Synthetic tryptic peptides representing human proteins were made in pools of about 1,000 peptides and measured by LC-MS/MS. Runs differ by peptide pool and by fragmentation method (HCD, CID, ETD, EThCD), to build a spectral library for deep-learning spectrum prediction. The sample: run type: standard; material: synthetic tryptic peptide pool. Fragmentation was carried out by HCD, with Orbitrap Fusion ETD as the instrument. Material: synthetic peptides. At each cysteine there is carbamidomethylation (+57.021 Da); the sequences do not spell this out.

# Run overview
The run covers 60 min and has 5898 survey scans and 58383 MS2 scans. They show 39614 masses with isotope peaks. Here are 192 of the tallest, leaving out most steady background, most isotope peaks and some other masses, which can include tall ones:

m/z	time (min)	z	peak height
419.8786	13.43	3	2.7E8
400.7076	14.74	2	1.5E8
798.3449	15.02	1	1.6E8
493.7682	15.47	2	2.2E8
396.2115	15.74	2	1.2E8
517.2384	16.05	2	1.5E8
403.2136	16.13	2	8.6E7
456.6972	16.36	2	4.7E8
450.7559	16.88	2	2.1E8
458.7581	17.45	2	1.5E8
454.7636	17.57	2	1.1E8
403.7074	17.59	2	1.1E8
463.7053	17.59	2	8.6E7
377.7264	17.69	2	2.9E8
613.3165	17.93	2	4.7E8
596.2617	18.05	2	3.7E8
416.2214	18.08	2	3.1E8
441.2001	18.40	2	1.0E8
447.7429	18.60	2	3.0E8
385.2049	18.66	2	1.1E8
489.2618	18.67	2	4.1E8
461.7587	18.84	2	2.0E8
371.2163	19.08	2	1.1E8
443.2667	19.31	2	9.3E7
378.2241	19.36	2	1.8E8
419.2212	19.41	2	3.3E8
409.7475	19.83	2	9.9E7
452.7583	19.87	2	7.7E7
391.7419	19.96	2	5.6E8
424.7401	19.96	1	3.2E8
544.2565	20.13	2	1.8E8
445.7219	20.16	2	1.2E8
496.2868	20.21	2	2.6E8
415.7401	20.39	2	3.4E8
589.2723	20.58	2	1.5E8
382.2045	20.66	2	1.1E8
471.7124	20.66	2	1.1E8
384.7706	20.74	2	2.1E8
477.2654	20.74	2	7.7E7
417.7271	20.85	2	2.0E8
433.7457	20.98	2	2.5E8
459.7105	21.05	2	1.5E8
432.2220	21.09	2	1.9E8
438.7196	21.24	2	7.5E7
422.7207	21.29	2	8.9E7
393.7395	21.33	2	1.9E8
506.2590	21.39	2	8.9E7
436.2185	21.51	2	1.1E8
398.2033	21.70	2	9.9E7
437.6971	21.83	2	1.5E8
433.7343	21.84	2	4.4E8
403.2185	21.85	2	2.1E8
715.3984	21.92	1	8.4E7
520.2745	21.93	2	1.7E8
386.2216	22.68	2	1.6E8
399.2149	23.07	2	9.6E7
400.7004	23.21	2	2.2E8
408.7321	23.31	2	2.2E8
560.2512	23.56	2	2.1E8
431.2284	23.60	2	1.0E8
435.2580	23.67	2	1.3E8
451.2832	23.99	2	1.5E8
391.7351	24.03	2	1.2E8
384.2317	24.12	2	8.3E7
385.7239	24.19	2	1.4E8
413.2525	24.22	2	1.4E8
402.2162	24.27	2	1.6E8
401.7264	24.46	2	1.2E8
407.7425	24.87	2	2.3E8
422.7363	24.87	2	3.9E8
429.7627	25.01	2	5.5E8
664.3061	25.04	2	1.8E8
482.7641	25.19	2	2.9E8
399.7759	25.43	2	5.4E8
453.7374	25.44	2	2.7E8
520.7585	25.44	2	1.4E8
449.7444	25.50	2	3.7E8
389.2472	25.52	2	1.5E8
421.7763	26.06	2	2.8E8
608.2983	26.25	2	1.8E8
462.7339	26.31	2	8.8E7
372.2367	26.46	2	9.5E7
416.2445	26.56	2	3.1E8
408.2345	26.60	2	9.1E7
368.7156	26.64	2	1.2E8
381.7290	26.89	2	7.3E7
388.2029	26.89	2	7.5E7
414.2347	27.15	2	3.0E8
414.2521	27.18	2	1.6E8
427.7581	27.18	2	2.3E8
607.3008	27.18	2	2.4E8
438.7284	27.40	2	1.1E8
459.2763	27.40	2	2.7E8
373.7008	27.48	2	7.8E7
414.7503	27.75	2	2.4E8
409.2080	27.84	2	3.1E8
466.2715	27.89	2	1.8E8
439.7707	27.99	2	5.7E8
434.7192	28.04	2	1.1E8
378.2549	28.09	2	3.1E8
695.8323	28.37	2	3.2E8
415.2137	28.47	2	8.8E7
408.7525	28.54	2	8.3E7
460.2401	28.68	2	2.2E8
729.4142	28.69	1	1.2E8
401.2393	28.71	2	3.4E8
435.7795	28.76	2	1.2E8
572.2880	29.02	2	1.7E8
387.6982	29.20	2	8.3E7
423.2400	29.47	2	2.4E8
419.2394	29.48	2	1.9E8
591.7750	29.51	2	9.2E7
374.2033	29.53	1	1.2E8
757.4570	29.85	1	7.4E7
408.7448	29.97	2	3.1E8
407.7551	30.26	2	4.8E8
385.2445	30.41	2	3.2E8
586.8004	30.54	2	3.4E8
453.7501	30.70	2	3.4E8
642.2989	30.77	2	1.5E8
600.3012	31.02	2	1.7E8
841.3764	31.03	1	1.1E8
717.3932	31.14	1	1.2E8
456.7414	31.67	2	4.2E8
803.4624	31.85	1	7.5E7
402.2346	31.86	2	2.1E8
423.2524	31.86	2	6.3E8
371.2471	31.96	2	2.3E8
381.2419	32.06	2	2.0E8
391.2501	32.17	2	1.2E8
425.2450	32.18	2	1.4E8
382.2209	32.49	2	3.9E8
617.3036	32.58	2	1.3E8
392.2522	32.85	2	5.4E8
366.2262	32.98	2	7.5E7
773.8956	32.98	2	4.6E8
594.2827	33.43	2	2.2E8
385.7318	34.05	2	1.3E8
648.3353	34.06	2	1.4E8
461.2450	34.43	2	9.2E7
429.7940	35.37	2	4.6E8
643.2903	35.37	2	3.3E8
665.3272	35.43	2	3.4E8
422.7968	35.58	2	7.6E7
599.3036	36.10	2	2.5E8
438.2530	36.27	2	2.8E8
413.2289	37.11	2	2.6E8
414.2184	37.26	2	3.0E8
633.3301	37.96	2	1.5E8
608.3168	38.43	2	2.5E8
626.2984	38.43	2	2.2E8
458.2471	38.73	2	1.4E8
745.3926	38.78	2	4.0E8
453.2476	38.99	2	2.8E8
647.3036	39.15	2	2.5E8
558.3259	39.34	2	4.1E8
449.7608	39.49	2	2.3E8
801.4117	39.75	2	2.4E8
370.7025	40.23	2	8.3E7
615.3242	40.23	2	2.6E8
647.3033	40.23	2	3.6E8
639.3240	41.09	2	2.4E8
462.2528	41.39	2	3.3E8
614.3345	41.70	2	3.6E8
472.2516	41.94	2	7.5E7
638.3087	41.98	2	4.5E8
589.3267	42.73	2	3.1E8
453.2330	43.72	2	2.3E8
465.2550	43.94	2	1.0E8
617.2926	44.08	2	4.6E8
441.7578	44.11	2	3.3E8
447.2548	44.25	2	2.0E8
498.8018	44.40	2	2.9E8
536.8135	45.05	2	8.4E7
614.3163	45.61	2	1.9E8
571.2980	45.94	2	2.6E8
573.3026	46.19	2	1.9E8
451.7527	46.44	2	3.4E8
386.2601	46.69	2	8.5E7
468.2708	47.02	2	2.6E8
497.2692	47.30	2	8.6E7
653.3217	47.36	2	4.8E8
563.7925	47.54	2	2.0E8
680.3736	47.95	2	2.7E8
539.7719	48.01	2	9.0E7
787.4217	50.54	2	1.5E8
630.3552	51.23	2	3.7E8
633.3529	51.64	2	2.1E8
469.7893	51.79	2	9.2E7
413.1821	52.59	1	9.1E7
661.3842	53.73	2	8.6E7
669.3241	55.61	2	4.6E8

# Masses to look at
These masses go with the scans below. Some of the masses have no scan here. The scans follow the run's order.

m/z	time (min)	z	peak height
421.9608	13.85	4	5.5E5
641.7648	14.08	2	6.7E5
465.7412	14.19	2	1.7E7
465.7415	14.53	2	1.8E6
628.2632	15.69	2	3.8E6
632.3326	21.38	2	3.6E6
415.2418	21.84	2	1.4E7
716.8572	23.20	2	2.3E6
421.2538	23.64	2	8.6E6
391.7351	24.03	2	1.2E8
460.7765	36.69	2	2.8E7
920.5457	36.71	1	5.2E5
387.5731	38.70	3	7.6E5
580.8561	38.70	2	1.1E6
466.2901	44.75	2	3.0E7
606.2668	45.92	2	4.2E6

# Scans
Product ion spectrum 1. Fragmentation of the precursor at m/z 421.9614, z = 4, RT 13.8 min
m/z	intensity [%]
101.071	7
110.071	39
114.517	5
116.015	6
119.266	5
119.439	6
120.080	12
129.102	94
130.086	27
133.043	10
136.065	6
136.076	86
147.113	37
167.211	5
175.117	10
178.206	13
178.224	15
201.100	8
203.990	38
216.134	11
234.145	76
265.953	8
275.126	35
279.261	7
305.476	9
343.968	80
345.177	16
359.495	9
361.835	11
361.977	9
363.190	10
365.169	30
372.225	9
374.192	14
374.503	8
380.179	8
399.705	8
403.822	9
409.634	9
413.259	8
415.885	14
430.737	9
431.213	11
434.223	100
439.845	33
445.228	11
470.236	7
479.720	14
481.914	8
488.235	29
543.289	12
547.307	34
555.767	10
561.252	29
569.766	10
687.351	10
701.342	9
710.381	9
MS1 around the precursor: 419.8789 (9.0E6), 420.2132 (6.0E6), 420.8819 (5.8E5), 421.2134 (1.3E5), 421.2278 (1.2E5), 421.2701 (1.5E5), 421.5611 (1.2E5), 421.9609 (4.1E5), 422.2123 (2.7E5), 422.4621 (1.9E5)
Interpretation: HHVAKCQNYLAESK
Match confidence: 99%
Peak annotations: 434.223 [y4]; 129.102 [y1-H2O]; 136.076 [imm Y]; 234.145 [y2]; 110.071 [imm H]; 147.113 [y1]; 275.126 [b2]; 547.307 [y5]; 561.252 [b9-NH3 2+]; 488.235 [b8 2+]; 130.086 [y1-NH3]; 345.177 [y3-H2O]; 374.192 [b3]; 479.720 [b8-NH3 2+]; 431.213 [b7 2+]; 216.134 [y2-H2O]; 445.228 [b4]; 569.766 [b9 2+]; 133.043 [imm C(cam)]; 363.190 [y3]; 710.381 [y6]; 380.179 [b9 3+]; 101.071 [imm Q]

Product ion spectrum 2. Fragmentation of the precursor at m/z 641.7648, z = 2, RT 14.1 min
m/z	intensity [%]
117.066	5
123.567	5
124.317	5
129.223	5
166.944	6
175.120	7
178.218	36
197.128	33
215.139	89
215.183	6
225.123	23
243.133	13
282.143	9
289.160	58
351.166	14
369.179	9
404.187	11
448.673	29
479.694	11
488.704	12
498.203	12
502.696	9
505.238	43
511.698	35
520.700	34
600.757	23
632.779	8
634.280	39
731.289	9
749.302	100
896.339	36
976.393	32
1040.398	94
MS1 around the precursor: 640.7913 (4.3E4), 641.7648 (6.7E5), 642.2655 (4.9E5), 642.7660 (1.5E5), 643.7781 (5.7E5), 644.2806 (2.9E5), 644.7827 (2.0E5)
Interpretation: EIGSM[Oxidation]DETDNR
Match confidence: 99%
Peak annotations: 749.302 [y6]; 1040.398 [y9]; 215.139 [a2]; 289.160 [y2]; 505.238 [y4]; 634.280 [y5]; 896.339 [y7]; 511.698 [y9-H2O 2+]; 520.700 [y9 2+]; 976.393 [y9-CH4SO]; 448.673 [y7 2+]; 225.123 [b2-H2O]; 243.133 [b2]; 488.704 [y9-CH4SO 2+]; 404.187 [y3]; 731.289 [y6-H2O]; 369.179 [b4-H2O]; 282.143 [b3-H2O]; 175.120 [y1]

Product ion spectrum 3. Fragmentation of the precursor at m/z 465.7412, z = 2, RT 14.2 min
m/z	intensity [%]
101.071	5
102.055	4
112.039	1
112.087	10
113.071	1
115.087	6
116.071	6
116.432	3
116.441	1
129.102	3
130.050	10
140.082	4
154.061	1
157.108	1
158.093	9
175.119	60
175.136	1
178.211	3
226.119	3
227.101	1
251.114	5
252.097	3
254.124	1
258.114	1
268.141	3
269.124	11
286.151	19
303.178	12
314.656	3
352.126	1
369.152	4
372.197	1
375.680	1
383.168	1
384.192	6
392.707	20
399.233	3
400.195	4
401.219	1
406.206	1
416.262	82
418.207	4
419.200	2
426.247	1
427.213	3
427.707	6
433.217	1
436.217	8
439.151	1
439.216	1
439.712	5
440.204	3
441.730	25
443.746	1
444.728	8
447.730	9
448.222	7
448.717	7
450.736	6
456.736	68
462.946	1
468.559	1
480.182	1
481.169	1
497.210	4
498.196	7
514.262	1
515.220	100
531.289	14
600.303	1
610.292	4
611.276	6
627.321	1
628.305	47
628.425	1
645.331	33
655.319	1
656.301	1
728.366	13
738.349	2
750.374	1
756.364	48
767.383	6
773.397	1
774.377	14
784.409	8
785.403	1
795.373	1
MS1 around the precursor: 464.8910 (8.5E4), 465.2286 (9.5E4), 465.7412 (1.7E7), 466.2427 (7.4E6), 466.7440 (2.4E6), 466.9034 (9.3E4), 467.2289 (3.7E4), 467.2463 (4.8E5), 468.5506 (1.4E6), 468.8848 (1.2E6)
Interpretation: [Acetyl]-SRNDLQR
Match confidence: 90%
Peak annotations: 515.220 [b4]; 416.262 [y3]; 456.736 [p-H2O 2+]; 175.119 [y1]; 756.364 [b6]; 628.305 [b5]; 645.331 [y5]; 392.707 [y6-NH3 2+]; 286.151 [b2]; 531.289 [y4]; 728.366 [a6]; 303.178 [y2]; 269.124 [b2-NH3]; 130.050 [b1]; 112.087 [imm R-NH3]; 158.093 [y1-NH3]; 784.409 [y6-NH3]; 498.196 [b4-NH3]; 611.276 [b5-NH3]; 101.071 [imm Q]; 400.195 [b3]; 102.055 [a1]; 497.210 [b4-H2O]; 610.292 [b5-H2O]; 268.141 [b2-H2O]; 399.233 [y3-NH3]; 314.656 [b5 2+]; 738.349 [b6-H2O]; 514.262 [y4-NH3]; 383.168 [b3-NH3]; 401.219 [y6 2+]; 258.114 [b4 2+]; 627.321 [y5-H2O]; 372.197 [a3]; 157.108 [y1-H2O]

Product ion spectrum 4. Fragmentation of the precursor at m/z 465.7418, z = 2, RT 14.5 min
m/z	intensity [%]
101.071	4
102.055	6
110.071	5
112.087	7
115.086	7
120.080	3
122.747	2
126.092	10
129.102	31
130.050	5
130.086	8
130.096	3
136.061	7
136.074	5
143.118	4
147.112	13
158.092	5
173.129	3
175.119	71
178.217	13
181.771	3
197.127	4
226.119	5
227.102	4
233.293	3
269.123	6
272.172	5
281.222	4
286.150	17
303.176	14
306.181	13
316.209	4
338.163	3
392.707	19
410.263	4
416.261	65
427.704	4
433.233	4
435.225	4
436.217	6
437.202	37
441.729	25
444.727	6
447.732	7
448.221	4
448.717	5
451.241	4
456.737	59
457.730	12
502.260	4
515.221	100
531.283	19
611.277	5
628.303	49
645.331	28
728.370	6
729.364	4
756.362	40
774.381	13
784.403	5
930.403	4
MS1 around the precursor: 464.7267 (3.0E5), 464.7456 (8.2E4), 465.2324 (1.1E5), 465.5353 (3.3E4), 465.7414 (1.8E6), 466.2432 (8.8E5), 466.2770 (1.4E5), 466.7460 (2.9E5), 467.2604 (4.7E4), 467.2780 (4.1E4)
Same precursor as scan 3 and at about the same time. Shared peaks include scan 3's b4, b5, b6, y1, y2, y3, y4 and y5.
Interpretation: [Acetyl]-SRNDLQR
Match confidence: 85%
Peak annotations: 515.221 [b4]; 175.119 [y1]; 416.261 [y3]; 456.737 [p-H2O 2+]; 628.303 [b5]; 756.362 [b6]; 645.331 [y5]; 392.707 [y6-NH3 2+]; 531.283 [y4]; 286.150 [b2]; 303.176 [y2]; 112.087 [imm R-NH3]; 102.055 [a1]; 728.370 [a6]; 269.123 [b2-NH3]; 158.092 [y1-NH3]; 130.050 [b1]; 611.277 [b5-NH3]; 784.403 [y6-NH3]; 101.071 [imm Q]

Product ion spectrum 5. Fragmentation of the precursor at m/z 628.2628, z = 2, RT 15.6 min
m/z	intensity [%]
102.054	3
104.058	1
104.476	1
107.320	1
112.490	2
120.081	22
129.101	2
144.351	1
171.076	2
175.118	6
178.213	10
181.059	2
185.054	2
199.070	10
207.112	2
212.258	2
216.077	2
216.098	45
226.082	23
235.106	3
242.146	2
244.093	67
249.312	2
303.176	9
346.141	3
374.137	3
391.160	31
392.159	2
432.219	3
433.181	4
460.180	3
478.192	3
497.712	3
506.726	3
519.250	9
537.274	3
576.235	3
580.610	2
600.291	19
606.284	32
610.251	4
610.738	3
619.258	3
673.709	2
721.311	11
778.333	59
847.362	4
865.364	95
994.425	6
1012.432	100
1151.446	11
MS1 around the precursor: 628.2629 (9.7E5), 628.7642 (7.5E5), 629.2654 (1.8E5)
Interpretation: NEFSGDSSEQR
Match confidence: 99%
Peak annotations: 1012.432 [y9]; 865.364 [y8]; 244.093 [b2]; 778.333 [y7]; 216.098 [a2]; 606.284 [y5]; 391.160 [b3]; 226.082 [b2-H2O]; 120.081 [imm F]; 721.311 [y6]; 303.176 [y2]; 519.250 [y4]; 175.118 [y1]; 994.425 [y9-H2O]; 433.181 [y8 2+]; 478.192 [b4]; 235.106 [internal FS]; 374.137 [b3-NH3]; 432.219 [y3]; 619.258 [p-H2O 2+]; 497.712 [y9-H2O 2+]; 102.054 [imm E]; 460.180 [b4-H2O]; 207.112 [internal FS-CO]

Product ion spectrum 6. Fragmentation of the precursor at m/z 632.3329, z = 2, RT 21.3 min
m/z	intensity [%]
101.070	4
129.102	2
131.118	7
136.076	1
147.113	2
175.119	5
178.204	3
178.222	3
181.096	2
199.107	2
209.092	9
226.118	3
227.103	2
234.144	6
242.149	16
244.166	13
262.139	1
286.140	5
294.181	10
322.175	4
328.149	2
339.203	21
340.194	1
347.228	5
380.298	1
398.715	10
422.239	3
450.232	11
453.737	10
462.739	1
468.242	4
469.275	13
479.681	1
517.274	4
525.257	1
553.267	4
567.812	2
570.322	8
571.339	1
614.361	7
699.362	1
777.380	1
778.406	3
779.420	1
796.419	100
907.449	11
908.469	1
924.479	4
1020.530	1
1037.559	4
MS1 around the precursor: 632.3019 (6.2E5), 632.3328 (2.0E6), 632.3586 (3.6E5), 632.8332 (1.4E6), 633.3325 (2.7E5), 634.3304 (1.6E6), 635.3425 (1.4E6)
Interpretation: EPIQPETPQPK
Match confidence: 99%
Peak annotations: 796.419 [y7]; 339.203 [internal PIQ]; 242.149 [internal IQ]; 244.166 [y2]; 469.275 [y4]; 907.449 [y8-NH3]; 450.232 [b4-H2O]; 453.737 [y8-H2O 2+]; 398.715 [y7 2+]; 209.092 [b2-H2O]; 570.322 [y5]; 1037.559 [y9]; 924.479 [y8]; 101.070 [imm Q]; 322.175 [b3-H2O]; 468.242 [b4]; 778.406 [y7-H2O]; 226.118 [internal QP]; 147.113 [y1]; 328.149 [internal PET]; 227.103 [b2]; 199.107 [a2]; 129.102 [y1-H2O]; 567.812 [y10 2+]; 699.362 [y6]; 1020.530 [y9-NH3]; 777.380 [b7-H2O]; 462.739 [y8 2+]

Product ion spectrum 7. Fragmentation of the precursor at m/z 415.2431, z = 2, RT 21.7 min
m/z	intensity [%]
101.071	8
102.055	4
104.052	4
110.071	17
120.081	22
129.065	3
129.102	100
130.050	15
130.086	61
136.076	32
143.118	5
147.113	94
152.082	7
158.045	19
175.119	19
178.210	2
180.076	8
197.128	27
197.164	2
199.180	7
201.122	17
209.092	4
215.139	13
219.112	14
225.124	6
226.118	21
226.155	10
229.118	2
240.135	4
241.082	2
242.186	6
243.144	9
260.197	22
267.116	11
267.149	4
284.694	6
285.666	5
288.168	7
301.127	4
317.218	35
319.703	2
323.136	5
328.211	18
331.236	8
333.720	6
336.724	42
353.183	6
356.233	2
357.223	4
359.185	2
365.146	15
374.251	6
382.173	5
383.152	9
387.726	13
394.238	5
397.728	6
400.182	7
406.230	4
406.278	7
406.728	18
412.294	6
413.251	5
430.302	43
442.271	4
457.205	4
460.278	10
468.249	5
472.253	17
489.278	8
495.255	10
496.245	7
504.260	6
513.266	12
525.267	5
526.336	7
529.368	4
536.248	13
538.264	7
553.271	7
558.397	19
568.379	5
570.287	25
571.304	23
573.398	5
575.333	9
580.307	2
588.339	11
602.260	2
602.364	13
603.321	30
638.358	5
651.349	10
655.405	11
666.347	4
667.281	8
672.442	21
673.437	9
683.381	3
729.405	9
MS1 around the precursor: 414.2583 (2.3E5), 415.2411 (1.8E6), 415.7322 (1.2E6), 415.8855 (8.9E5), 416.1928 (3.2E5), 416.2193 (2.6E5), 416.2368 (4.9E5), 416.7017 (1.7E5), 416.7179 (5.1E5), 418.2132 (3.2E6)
Interpretation: [Acetyl]-DNKIGIK
Match confidence: 90%
Peak annotations: 129.102 [y1-H2O]; 147.113 [y1]; 130.086 [y1-NH3]; 430.302 [y4]; 336.724 [y6 2+]; 317.218 [y3]; 570.287 [b5]; 260.197 [y2]; 672.442 [y6]; 158.045 [b1]; 558.397 [y5]; 328.211 [y6-NH3 2+]; 406.728 [p-NH3 2+]; 130.050 [a1]; 513.266 [b4]; 495.255 [b4-H2O]; 243.144 [internal NK]; 383.152 [b3-NH3]; 400.182 [b3]; 496.245 [b4-NH3]; 242.186 [y2-H2O]; 412.294 [y4-H2O]; 382.173 [b3-H2O]; 413.251 [internal NKIG]; 666.347 [b6-NH3]

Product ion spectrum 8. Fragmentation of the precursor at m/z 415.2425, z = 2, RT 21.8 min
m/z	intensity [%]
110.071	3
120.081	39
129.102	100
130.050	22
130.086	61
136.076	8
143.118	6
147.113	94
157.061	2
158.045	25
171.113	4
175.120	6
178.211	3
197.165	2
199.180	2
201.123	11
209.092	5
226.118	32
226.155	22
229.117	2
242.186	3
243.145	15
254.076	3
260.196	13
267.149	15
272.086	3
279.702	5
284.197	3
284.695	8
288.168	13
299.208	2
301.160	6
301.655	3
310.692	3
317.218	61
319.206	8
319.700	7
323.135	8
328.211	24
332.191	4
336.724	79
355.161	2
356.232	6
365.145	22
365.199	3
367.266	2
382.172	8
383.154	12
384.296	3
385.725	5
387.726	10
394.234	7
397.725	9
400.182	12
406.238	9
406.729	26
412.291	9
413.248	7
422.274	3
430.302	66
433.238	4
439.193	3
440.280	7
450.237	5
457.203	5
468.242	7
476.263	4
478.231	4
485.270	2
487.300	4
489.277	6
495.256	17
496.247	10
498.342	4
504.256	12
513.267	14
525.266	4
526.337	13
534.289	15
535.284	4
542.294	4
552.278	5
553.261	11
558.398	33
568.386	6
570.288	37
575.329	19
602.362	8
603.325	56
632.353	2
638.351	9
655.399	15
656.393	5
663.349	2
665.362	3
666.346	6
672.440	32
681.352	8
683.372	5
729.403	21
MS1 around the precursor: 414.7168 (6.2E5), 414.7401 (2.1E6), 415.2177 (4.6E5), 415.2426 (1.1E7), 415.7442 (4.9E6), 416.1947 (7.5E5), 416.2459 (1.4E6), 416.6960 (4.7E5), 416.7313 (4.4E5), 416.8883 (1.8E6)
Same precursor as scan 7 and at about the same time. Shared peaks include that scan's b5, y1, y2, y3, y4, y5, y6 and y6 2+.
Interpretation: [Acetyl]-DNKIGIK
Match confidence: 90%
Peak annotations: 129.102 [y1-H2O]; 147.113 [y1]; 336.724 [y6 2+]; 430.302 [y4]; 130.086 [y1-NH3]; 317.218 [y3]; 570.288 [b5]; 558.398 [y5]; 672.440 [y6]; 406.729 [p-NH3 2+]; 158.045 [b1]; 328.211 [y6-NH3 2+]; 130.050 [a1]; 495.256 [b4-H2O]; 243.145 [internal NK]; 513.267 [b4]; 260.196 [y2]; 400.182 [b3]; 383.154 [b3-NH3]; 553.261 [b5-NH3]; 412.291 [y4-H2O]; 406.238 [p-H2O 2+]; 382.172 [b3-H2O]; 413.248 [internal NKIG]; 666.346 [b6-NH3]; 143.118 [internal IG-CO]; 356.232 [internal NKI]; 683.372 [b6]; 279.702 [y5 2+]; 552.278 [b5-H2O]; 542.294 [a5]; 171.113 [internal IG]; 665.362 [b6-H2O]; 242.186 [y2-H2O]; 284.197 [internal IGI]; 254.076 [b2-H2O]; 272.086 [b2]; 299.208 [y3-H2O]; 485.270 [a4]

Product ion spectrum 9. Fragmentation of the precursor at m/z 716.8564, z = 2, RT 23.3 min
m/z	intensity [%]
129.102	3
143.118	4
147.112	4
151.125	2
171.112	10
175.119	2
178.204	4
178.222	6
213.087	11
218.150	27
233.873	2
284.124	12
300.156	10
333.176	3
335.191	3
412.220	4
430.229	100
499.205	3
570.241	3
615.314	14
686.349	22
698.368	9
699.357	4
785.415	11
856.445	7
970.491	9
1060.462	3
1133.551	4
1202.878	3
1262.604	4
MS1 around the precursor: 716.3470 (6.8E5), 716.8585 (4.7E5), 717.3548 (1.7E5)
Interpretation: AVEYNAVAGPQGEK
Match confidence: 95%
Other possibilities: AVEYNAVAGQPGEK (5%)
Peak annotations under the best match: 686.349 [y7]; 615.314 [y6]; 785.415 [y8]; 171.112 [b2]; 300.156 [b3]; 970.491 [y10]; 856.445 [y9]; 1133.551 [y11]; 147.112 [y1]; 143.118 [a2]; 1262.604 [y12]; 333.176 [y3]; 129.102 [y1-H2O]

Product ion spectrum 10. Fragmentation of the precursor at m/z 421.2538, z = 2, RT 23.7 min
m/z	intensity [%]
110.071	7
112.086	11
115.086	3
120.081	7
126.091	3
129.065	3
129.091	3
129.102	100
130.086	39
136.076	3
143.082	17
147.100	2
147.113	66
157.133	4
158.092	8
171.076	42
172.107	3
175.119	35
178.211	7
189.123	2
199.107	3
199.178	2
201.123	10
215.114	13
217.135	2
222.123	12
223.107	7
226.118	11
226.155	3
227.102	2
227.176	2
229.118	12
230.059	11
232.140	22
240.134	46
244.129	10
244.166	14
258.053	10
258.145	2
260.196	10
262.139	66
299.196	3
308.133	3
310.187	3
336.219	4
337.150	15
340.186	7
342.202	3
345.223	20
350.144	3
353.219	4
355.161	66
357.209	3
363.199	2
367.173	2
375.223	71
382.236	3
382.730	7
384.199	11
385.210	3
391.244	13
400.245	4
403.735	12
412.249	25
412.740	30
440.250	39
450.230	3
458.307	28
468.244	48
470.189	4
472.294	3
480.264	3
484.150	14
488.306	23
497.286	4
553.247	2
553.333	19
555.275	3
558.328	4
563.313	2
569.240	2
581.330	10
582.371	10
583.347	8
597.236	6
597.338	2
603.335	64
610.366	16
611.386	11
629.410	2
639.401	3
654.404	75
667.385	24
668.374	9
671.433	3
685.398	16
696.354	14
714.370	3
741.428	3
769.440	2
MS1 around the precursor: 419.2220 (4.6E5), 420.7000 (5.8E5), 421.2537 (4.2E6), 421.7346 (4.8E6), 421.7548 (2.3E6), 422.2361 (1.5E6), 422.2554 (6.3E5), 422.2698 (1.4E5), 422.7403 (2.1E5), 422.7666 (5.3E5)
Interpretation: [Acetyl]-QGRLLGR
Match confidence: 85%
Peak annotations: 654.404 [y6-NH3]; 171.076 [b1]; 175.119 [y1]; 412.740 [p-NH3 2+]; 458.307 [y4]; 412.249 [p-H2O 2+]; 667.385 [b6]; 232.140 [y2]; 345.223 [y3]; 143.082 [a1]; 610.366 [b5]; 215.114 [y2-NH3]; 112.086 [imm R-NH3]; 384.199 [b3]; 582.371 [a5]; 158.092 [y1-NH3]; 336.219 [y6 2+]; 497.286 [b4]; 299.196 [y5-NH3 2+]; 671.433 [y6]; 367.173 [b3-NH3]

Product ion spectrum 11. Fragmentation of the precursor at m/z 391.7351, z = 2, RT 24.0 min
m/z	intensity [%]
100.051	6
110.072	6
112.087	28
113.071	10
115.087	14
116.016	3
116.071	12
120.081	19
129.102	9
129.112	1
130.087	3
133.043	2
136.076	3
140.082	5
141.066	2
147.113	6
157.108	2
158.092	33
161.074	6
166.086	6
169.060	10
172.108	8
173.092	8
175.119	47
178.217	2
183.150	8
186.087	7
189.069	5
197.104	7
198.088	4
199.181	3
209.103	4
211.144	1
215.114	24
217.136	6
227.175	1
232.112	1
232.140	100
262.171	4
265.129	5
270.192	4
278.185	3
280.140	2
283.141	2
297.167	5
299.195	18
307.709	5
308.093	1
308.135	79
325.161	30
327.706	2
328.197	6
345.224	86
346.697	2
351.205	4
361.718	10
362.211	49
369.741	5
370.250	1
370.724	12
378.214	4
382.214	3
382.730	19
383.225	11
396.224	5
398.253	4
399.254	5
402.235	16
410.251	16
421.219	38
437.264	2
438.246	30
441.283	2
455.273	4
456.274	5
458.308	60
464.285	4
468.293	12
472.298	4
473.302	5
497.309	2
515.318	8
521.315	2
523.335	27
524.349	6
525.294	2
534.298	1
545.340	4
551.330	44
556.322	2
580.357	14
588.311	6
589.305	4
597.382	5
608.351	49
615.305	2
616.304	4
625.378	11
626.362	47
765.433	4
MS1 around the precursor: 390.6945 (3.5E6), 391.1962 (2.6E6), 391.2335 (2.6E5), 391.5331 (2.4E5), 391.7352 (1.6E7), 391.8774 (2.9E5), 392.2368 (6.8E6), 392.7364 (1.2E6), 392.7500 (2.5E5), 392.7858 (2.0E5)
Against scan 10, this peptide measures about 59.04 Da lighter. Shared peaks include that scan's y1, y2, y3 and y4. Shifted by that mass: that scan's b3 to 325.161, b4 to 438.246, b5 to 551.330, b6 to 608.351.
Interpretation: [Gln->pyro-Glu]-QGRLLGR
Match confidence: 75%
Peak annotations: 232.140 [y2]; 345.224 [y3]; 308.135 [b3-NH3]; 458.308 [y4]; 608.351 [b6]; 175.119 [y1]; 551.330 [b5]; 421.219 [b4-NH3]; 158.092 [y1-NH3]; 325.161 [b3]; 438.246 [b4]; 112.087 [imm R-NH3]; 523.335 [a5]; 215.114 [y2-NH3]; 382.730 [p-H2O 2+]; 299.195 [y5-NH3 2+]; 410.251 [a4]; 580.357 [a6]; 383.225 [p-NH3 2+]; 169.060 [b2]; 328.197 [y3-NH3]; 297.167 [a3]; 597.382 [y5-NH3]; 307.709 [y5 2+]; 270.192 [internal RL]; 199.181 [internal LL-CO]; 157.108 [y1-H2O]; 141.066 [a2]; 327.706 [y6-NH3 2+]; 441.283 [y4-NH3]; 227.175 [internal LL]; 534.298 [b5-NH3]; 129.112 [imm R]

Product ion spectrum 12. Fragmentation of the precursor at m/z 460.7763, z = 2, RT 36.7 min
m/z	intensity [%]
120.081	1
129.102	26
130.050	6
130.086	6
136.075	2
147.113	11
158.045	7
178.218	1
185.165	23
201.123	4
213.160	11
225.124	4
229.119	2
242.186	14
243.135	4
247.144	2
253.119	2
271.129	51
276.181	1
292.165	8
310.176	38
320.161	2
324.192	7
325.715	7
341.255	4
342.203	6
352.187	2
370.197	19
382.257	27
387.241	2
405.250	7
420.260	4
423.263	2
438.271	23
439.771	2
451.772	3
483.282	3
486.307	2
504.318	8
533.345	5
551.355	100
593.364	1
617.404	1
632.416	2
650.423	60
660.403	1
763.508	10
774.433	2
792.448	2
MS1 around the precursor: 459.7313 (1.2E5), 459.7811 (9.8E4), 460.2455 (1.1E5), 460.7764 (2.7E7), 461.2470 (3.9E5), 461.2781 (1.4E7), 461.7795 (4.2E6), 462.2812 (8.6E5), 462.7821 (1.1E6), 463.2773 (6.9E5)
Interpretation: [Acetyl]-DLVLKYK
Match confidence: 85%
Peak annotations: 551.355 [y4]; 650.423 [y5]; 271.129 [b2]; 310.176 [y2]; 382.257 [y6 2+]; 129.102 [y1-H2O]; 438.271 [y3]; 185.165 [internal LV-CO]; 370.197 [b3]; 242.186 [internal LK]; 213.160 [internal LV]; 147.113 [y1]; 763.508 [y6]; 292.165 [y2-H2O]; 504.318 [internal VLKY]; 158.045 [b1]; 325.715 [y5 2+]; 405.250 [internal LKY]; 130.050 [a1]; 342.203 [a3]; 130.086 [y1-NH3]; 533.345 [y4-H2O]; 420.260 [y3-H2O]; 341.255 [internal VLK]; 243.135 [a2]; 451.772 [p-H2O 2+]; 483.282 [b4]; 774.433 [b6]; 352.187 [b3-H2O]; 136.075 [imm Y]; 253.119 [b2-H2O]; 593.364 [b5-H2O]; 276.181 [y4 2+]

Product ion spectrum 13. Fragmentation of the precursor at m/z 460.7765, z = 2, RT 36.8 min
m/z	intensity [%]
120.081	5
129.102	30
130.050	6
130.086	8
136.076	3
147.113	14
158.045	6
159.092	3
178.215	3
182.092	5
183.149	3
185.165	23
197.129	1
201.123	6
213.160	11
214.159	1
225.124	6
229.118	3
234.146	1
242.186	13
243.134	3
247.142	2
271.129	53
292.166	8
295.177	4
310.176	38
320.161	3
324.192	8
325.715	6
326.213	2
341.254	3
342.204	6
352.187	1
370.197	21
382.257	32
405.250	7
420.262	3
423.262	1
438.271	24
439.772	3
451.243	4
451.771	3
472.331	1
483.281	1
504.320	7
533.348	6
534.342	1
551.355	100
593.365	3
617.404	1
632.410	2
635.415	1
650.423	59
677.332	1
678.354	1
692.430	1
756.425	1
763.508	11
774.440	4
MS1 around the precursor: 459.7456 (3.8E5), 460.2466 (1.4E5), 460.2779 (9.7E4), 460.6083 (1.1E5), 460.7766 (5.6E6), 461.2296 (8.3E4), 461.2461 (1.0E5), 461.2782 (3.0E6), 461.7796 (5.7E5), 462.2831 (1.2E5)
The same precursor as scan 12 and at about the same time. Shared peaks include scan 12's y1, y2, y3, y4, y5, y5 2+, y6 and y6 2+.
Interpretation: [Acetyl]-DLVLKYK
Match confidence: 85%
Peak annotations: 551.355 [y4]; 650.423 [y5]; 271.129 [b2]; 310.176 [y2]; 382.257 [y6 2+]; 129.102 [y1-H2O]; 438.271 [y3]; 185.165 [internal LV-CO]; 370.197 [b3]; 147.113 [y1]; 242.186 [internal LK]; 213.160 [internal LV]; 763.508 [y6]; 292.166 [y2-H2O]; 130.086 [y1-NH3]; 405.250 [internal LKY]; 504.320 [internal VLKY]; 158.045 [b1]; 325.715 [y5 2+]; 342.204 [a3]; 130.050 [a1]; 533.348 [y4-H2O]; 774.440 [b6]; 341.254 [internal VLK]; 451.771 [p-H2O 2+]; 593.365 [b5-H2O]; 420.262 [y3-H2O]; 243.134 [a2]; 136.076 [imm Y]; 483.281 [b4]; 352.187 [b3-H2O]; 756.425 [b6-H2O]

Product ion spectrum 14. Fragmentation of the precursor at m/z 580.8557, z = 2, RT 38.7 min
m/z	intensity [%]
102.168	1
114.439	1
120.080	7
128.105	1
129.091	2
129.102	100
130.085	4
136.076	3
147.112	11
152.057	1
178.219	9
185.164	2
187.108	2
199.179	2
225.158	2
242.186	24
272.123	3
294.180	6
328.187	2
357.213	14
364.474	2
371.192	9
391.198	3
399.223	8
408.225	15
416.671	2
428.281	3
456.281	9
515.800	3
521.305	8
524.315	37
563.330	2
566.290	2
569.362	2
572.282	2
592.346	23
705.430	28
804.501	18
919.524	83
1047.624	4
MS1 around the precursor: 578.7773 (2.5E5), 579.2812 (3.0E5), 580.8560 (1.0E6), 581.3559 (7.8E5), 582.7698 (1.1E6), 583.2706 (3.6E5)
Interpretation: LKDVIALNFK
Match confidence: 99%
Peak annotations: 129.102 [y1-H2O]; 919.524 [y8]; 524.315 [y9 2+]; 705.430 [y6]; 242.186 [b2]; 592.346 [y5]; 804.501 [y7]; 408.225 [y3]; 357.213 [b3]; 147.112 [y1]; 456.281 [b4]; 521.305 [y4]; 399.223 [internal DVIA]; 120.080 [imm F]; 294.180 [y2]; 1047.624 [y9]; 130.085 [y1-NH3]; 391.198 [y3-NH3]; 515.800 [y9-NH3 2+]; 225.158 [b2-NH3]; 328.187 [internal DVI]; 569.362 [b5]

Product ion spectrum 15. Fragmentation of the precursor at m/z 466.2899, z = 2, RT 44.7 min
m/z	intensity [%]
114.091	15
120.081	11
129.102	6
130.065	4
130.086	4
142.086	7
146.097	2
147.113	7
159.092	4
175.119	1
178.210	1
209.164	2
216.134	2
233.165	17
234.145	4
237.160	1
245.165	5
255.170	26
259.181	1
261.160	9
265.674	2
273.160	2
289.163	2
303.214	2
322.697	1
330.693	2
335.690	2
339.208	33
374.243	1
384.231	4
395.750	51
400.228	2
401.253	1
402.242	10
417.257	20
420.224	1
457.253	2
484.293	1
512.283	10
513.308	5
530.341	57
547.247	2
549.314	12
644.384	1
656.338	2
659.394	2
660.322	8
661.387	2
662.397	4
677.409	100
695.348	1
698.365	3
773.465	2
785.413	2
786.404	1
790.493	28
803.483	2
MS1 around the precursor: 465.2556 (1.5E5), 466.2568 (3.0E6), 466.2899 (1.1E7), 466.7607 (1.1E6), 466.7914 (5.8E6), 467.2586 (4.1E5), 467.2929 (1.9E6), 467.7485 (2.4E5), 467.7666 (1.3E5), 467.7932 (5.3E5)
Interpretation: [Acetyl]-VIFLNRK
Match confidence: 80%
Peak annotations: 677.409 [y5]; 530.341 [y4]; 395.750 [y6 2+]; 339.208 [y5 2+]; 790.493 [y6]; 255.170 [b2]; 417.257 [y3]; 233.165 [internal IF-CO]; 114.091 [a1]; 120.081 [imm F]; 402.242 [b3]; 261.160 [internal IF]; 147.113 [y1]; 142.086 [b1]; 129.102 [y1-H2O]; 384.231 [b3-H2O]; 130.086 [y1-NH3]; 400.228 [y3-NH3]; 265.674 [y4 2+]; 773.465 [y6-NH3]; 330.693 [y5-NH3 2+]; 303.214 [y2]; 237.160 [b2-H2O]; 374.243 [a3]

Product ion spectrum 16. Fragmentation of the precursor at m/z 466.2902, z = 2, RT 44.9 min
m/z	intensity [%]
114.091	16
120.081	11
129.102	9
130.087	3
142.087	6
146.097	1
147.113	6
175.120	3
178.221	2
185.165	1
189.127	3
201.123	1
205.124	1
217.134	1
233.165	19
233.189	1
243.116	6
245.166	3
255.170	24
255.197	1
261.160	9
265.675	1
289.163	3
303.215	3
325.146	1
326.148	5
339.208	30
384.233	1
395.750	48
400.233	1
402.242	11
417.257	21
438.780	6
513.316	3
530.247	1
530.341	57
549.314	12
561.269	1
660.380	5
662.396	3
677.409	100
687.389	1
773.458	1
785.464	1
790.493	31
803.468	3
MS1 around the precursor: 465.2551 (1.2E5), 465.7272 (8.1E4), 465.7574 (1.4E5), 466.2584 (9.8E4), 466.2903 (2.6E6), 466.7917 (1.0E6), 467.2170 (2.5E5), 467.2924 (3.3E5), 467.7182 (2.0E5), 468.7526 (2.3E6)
Interpretation: [Acetyl]-VIFLNRK
Match confidence: 85%
Peak annotations: 677.409 [y5]; 530.341 [y4]; 395.750 [y6 2+]; 790.493 [y6]; 339.208 [y5 2+]; 255.170 [b2]; 417.257 [y3]; 233.165 [internal IF-CO]; 114.091 [a1]; 120.081 [imm F]; 402.242 [b3]; 261.160 [internal IF]; 129.102 [y1-H2O]; 147.113 [y1]; 142.087 [b1]; 660.380 [y5-NH3]; 513.316 [y4-NH3]; 130.087 [y1-NH3]; 303.215 [y2]; 265.675 [y4 2+]; 785.464 [b6]; 400.233 [y3-NH3]; 384.233 [internal LNR]

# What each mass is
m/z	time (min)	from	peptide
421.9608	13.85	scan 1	HHVAKCQNYLAESK
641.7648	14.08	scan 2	EIGSM[Oxidation]DETDNR
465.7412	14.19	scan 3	[Acetyl]-SRNDLQR
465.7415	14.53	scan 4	[Acetyl]-SRNDLQR
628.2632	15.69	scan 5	NEFSGDSSEQR
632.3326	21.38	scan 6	EPIQPETPQPK
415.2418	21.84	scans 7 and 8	[Acetyl]-DNKIGIK
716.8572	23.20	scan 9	AVEYNAVAGPQGEK
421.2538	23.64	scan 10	[Acetyl]-QGRLLGR
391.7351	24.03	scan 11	[Gln->pyro-Glu]-QGRLLGR (uncertain)
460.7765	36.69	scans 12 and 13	[Acetyl]-DLVLKYK
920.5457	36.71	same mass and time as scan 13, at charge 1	[Acetyl]-DLVLKYK
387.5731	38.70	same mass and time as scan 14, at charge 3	LKDVIALNFK
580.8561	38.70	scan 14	LKDVIALNFK
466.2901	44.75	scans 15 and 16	[Acetyl]-VIFLNRK
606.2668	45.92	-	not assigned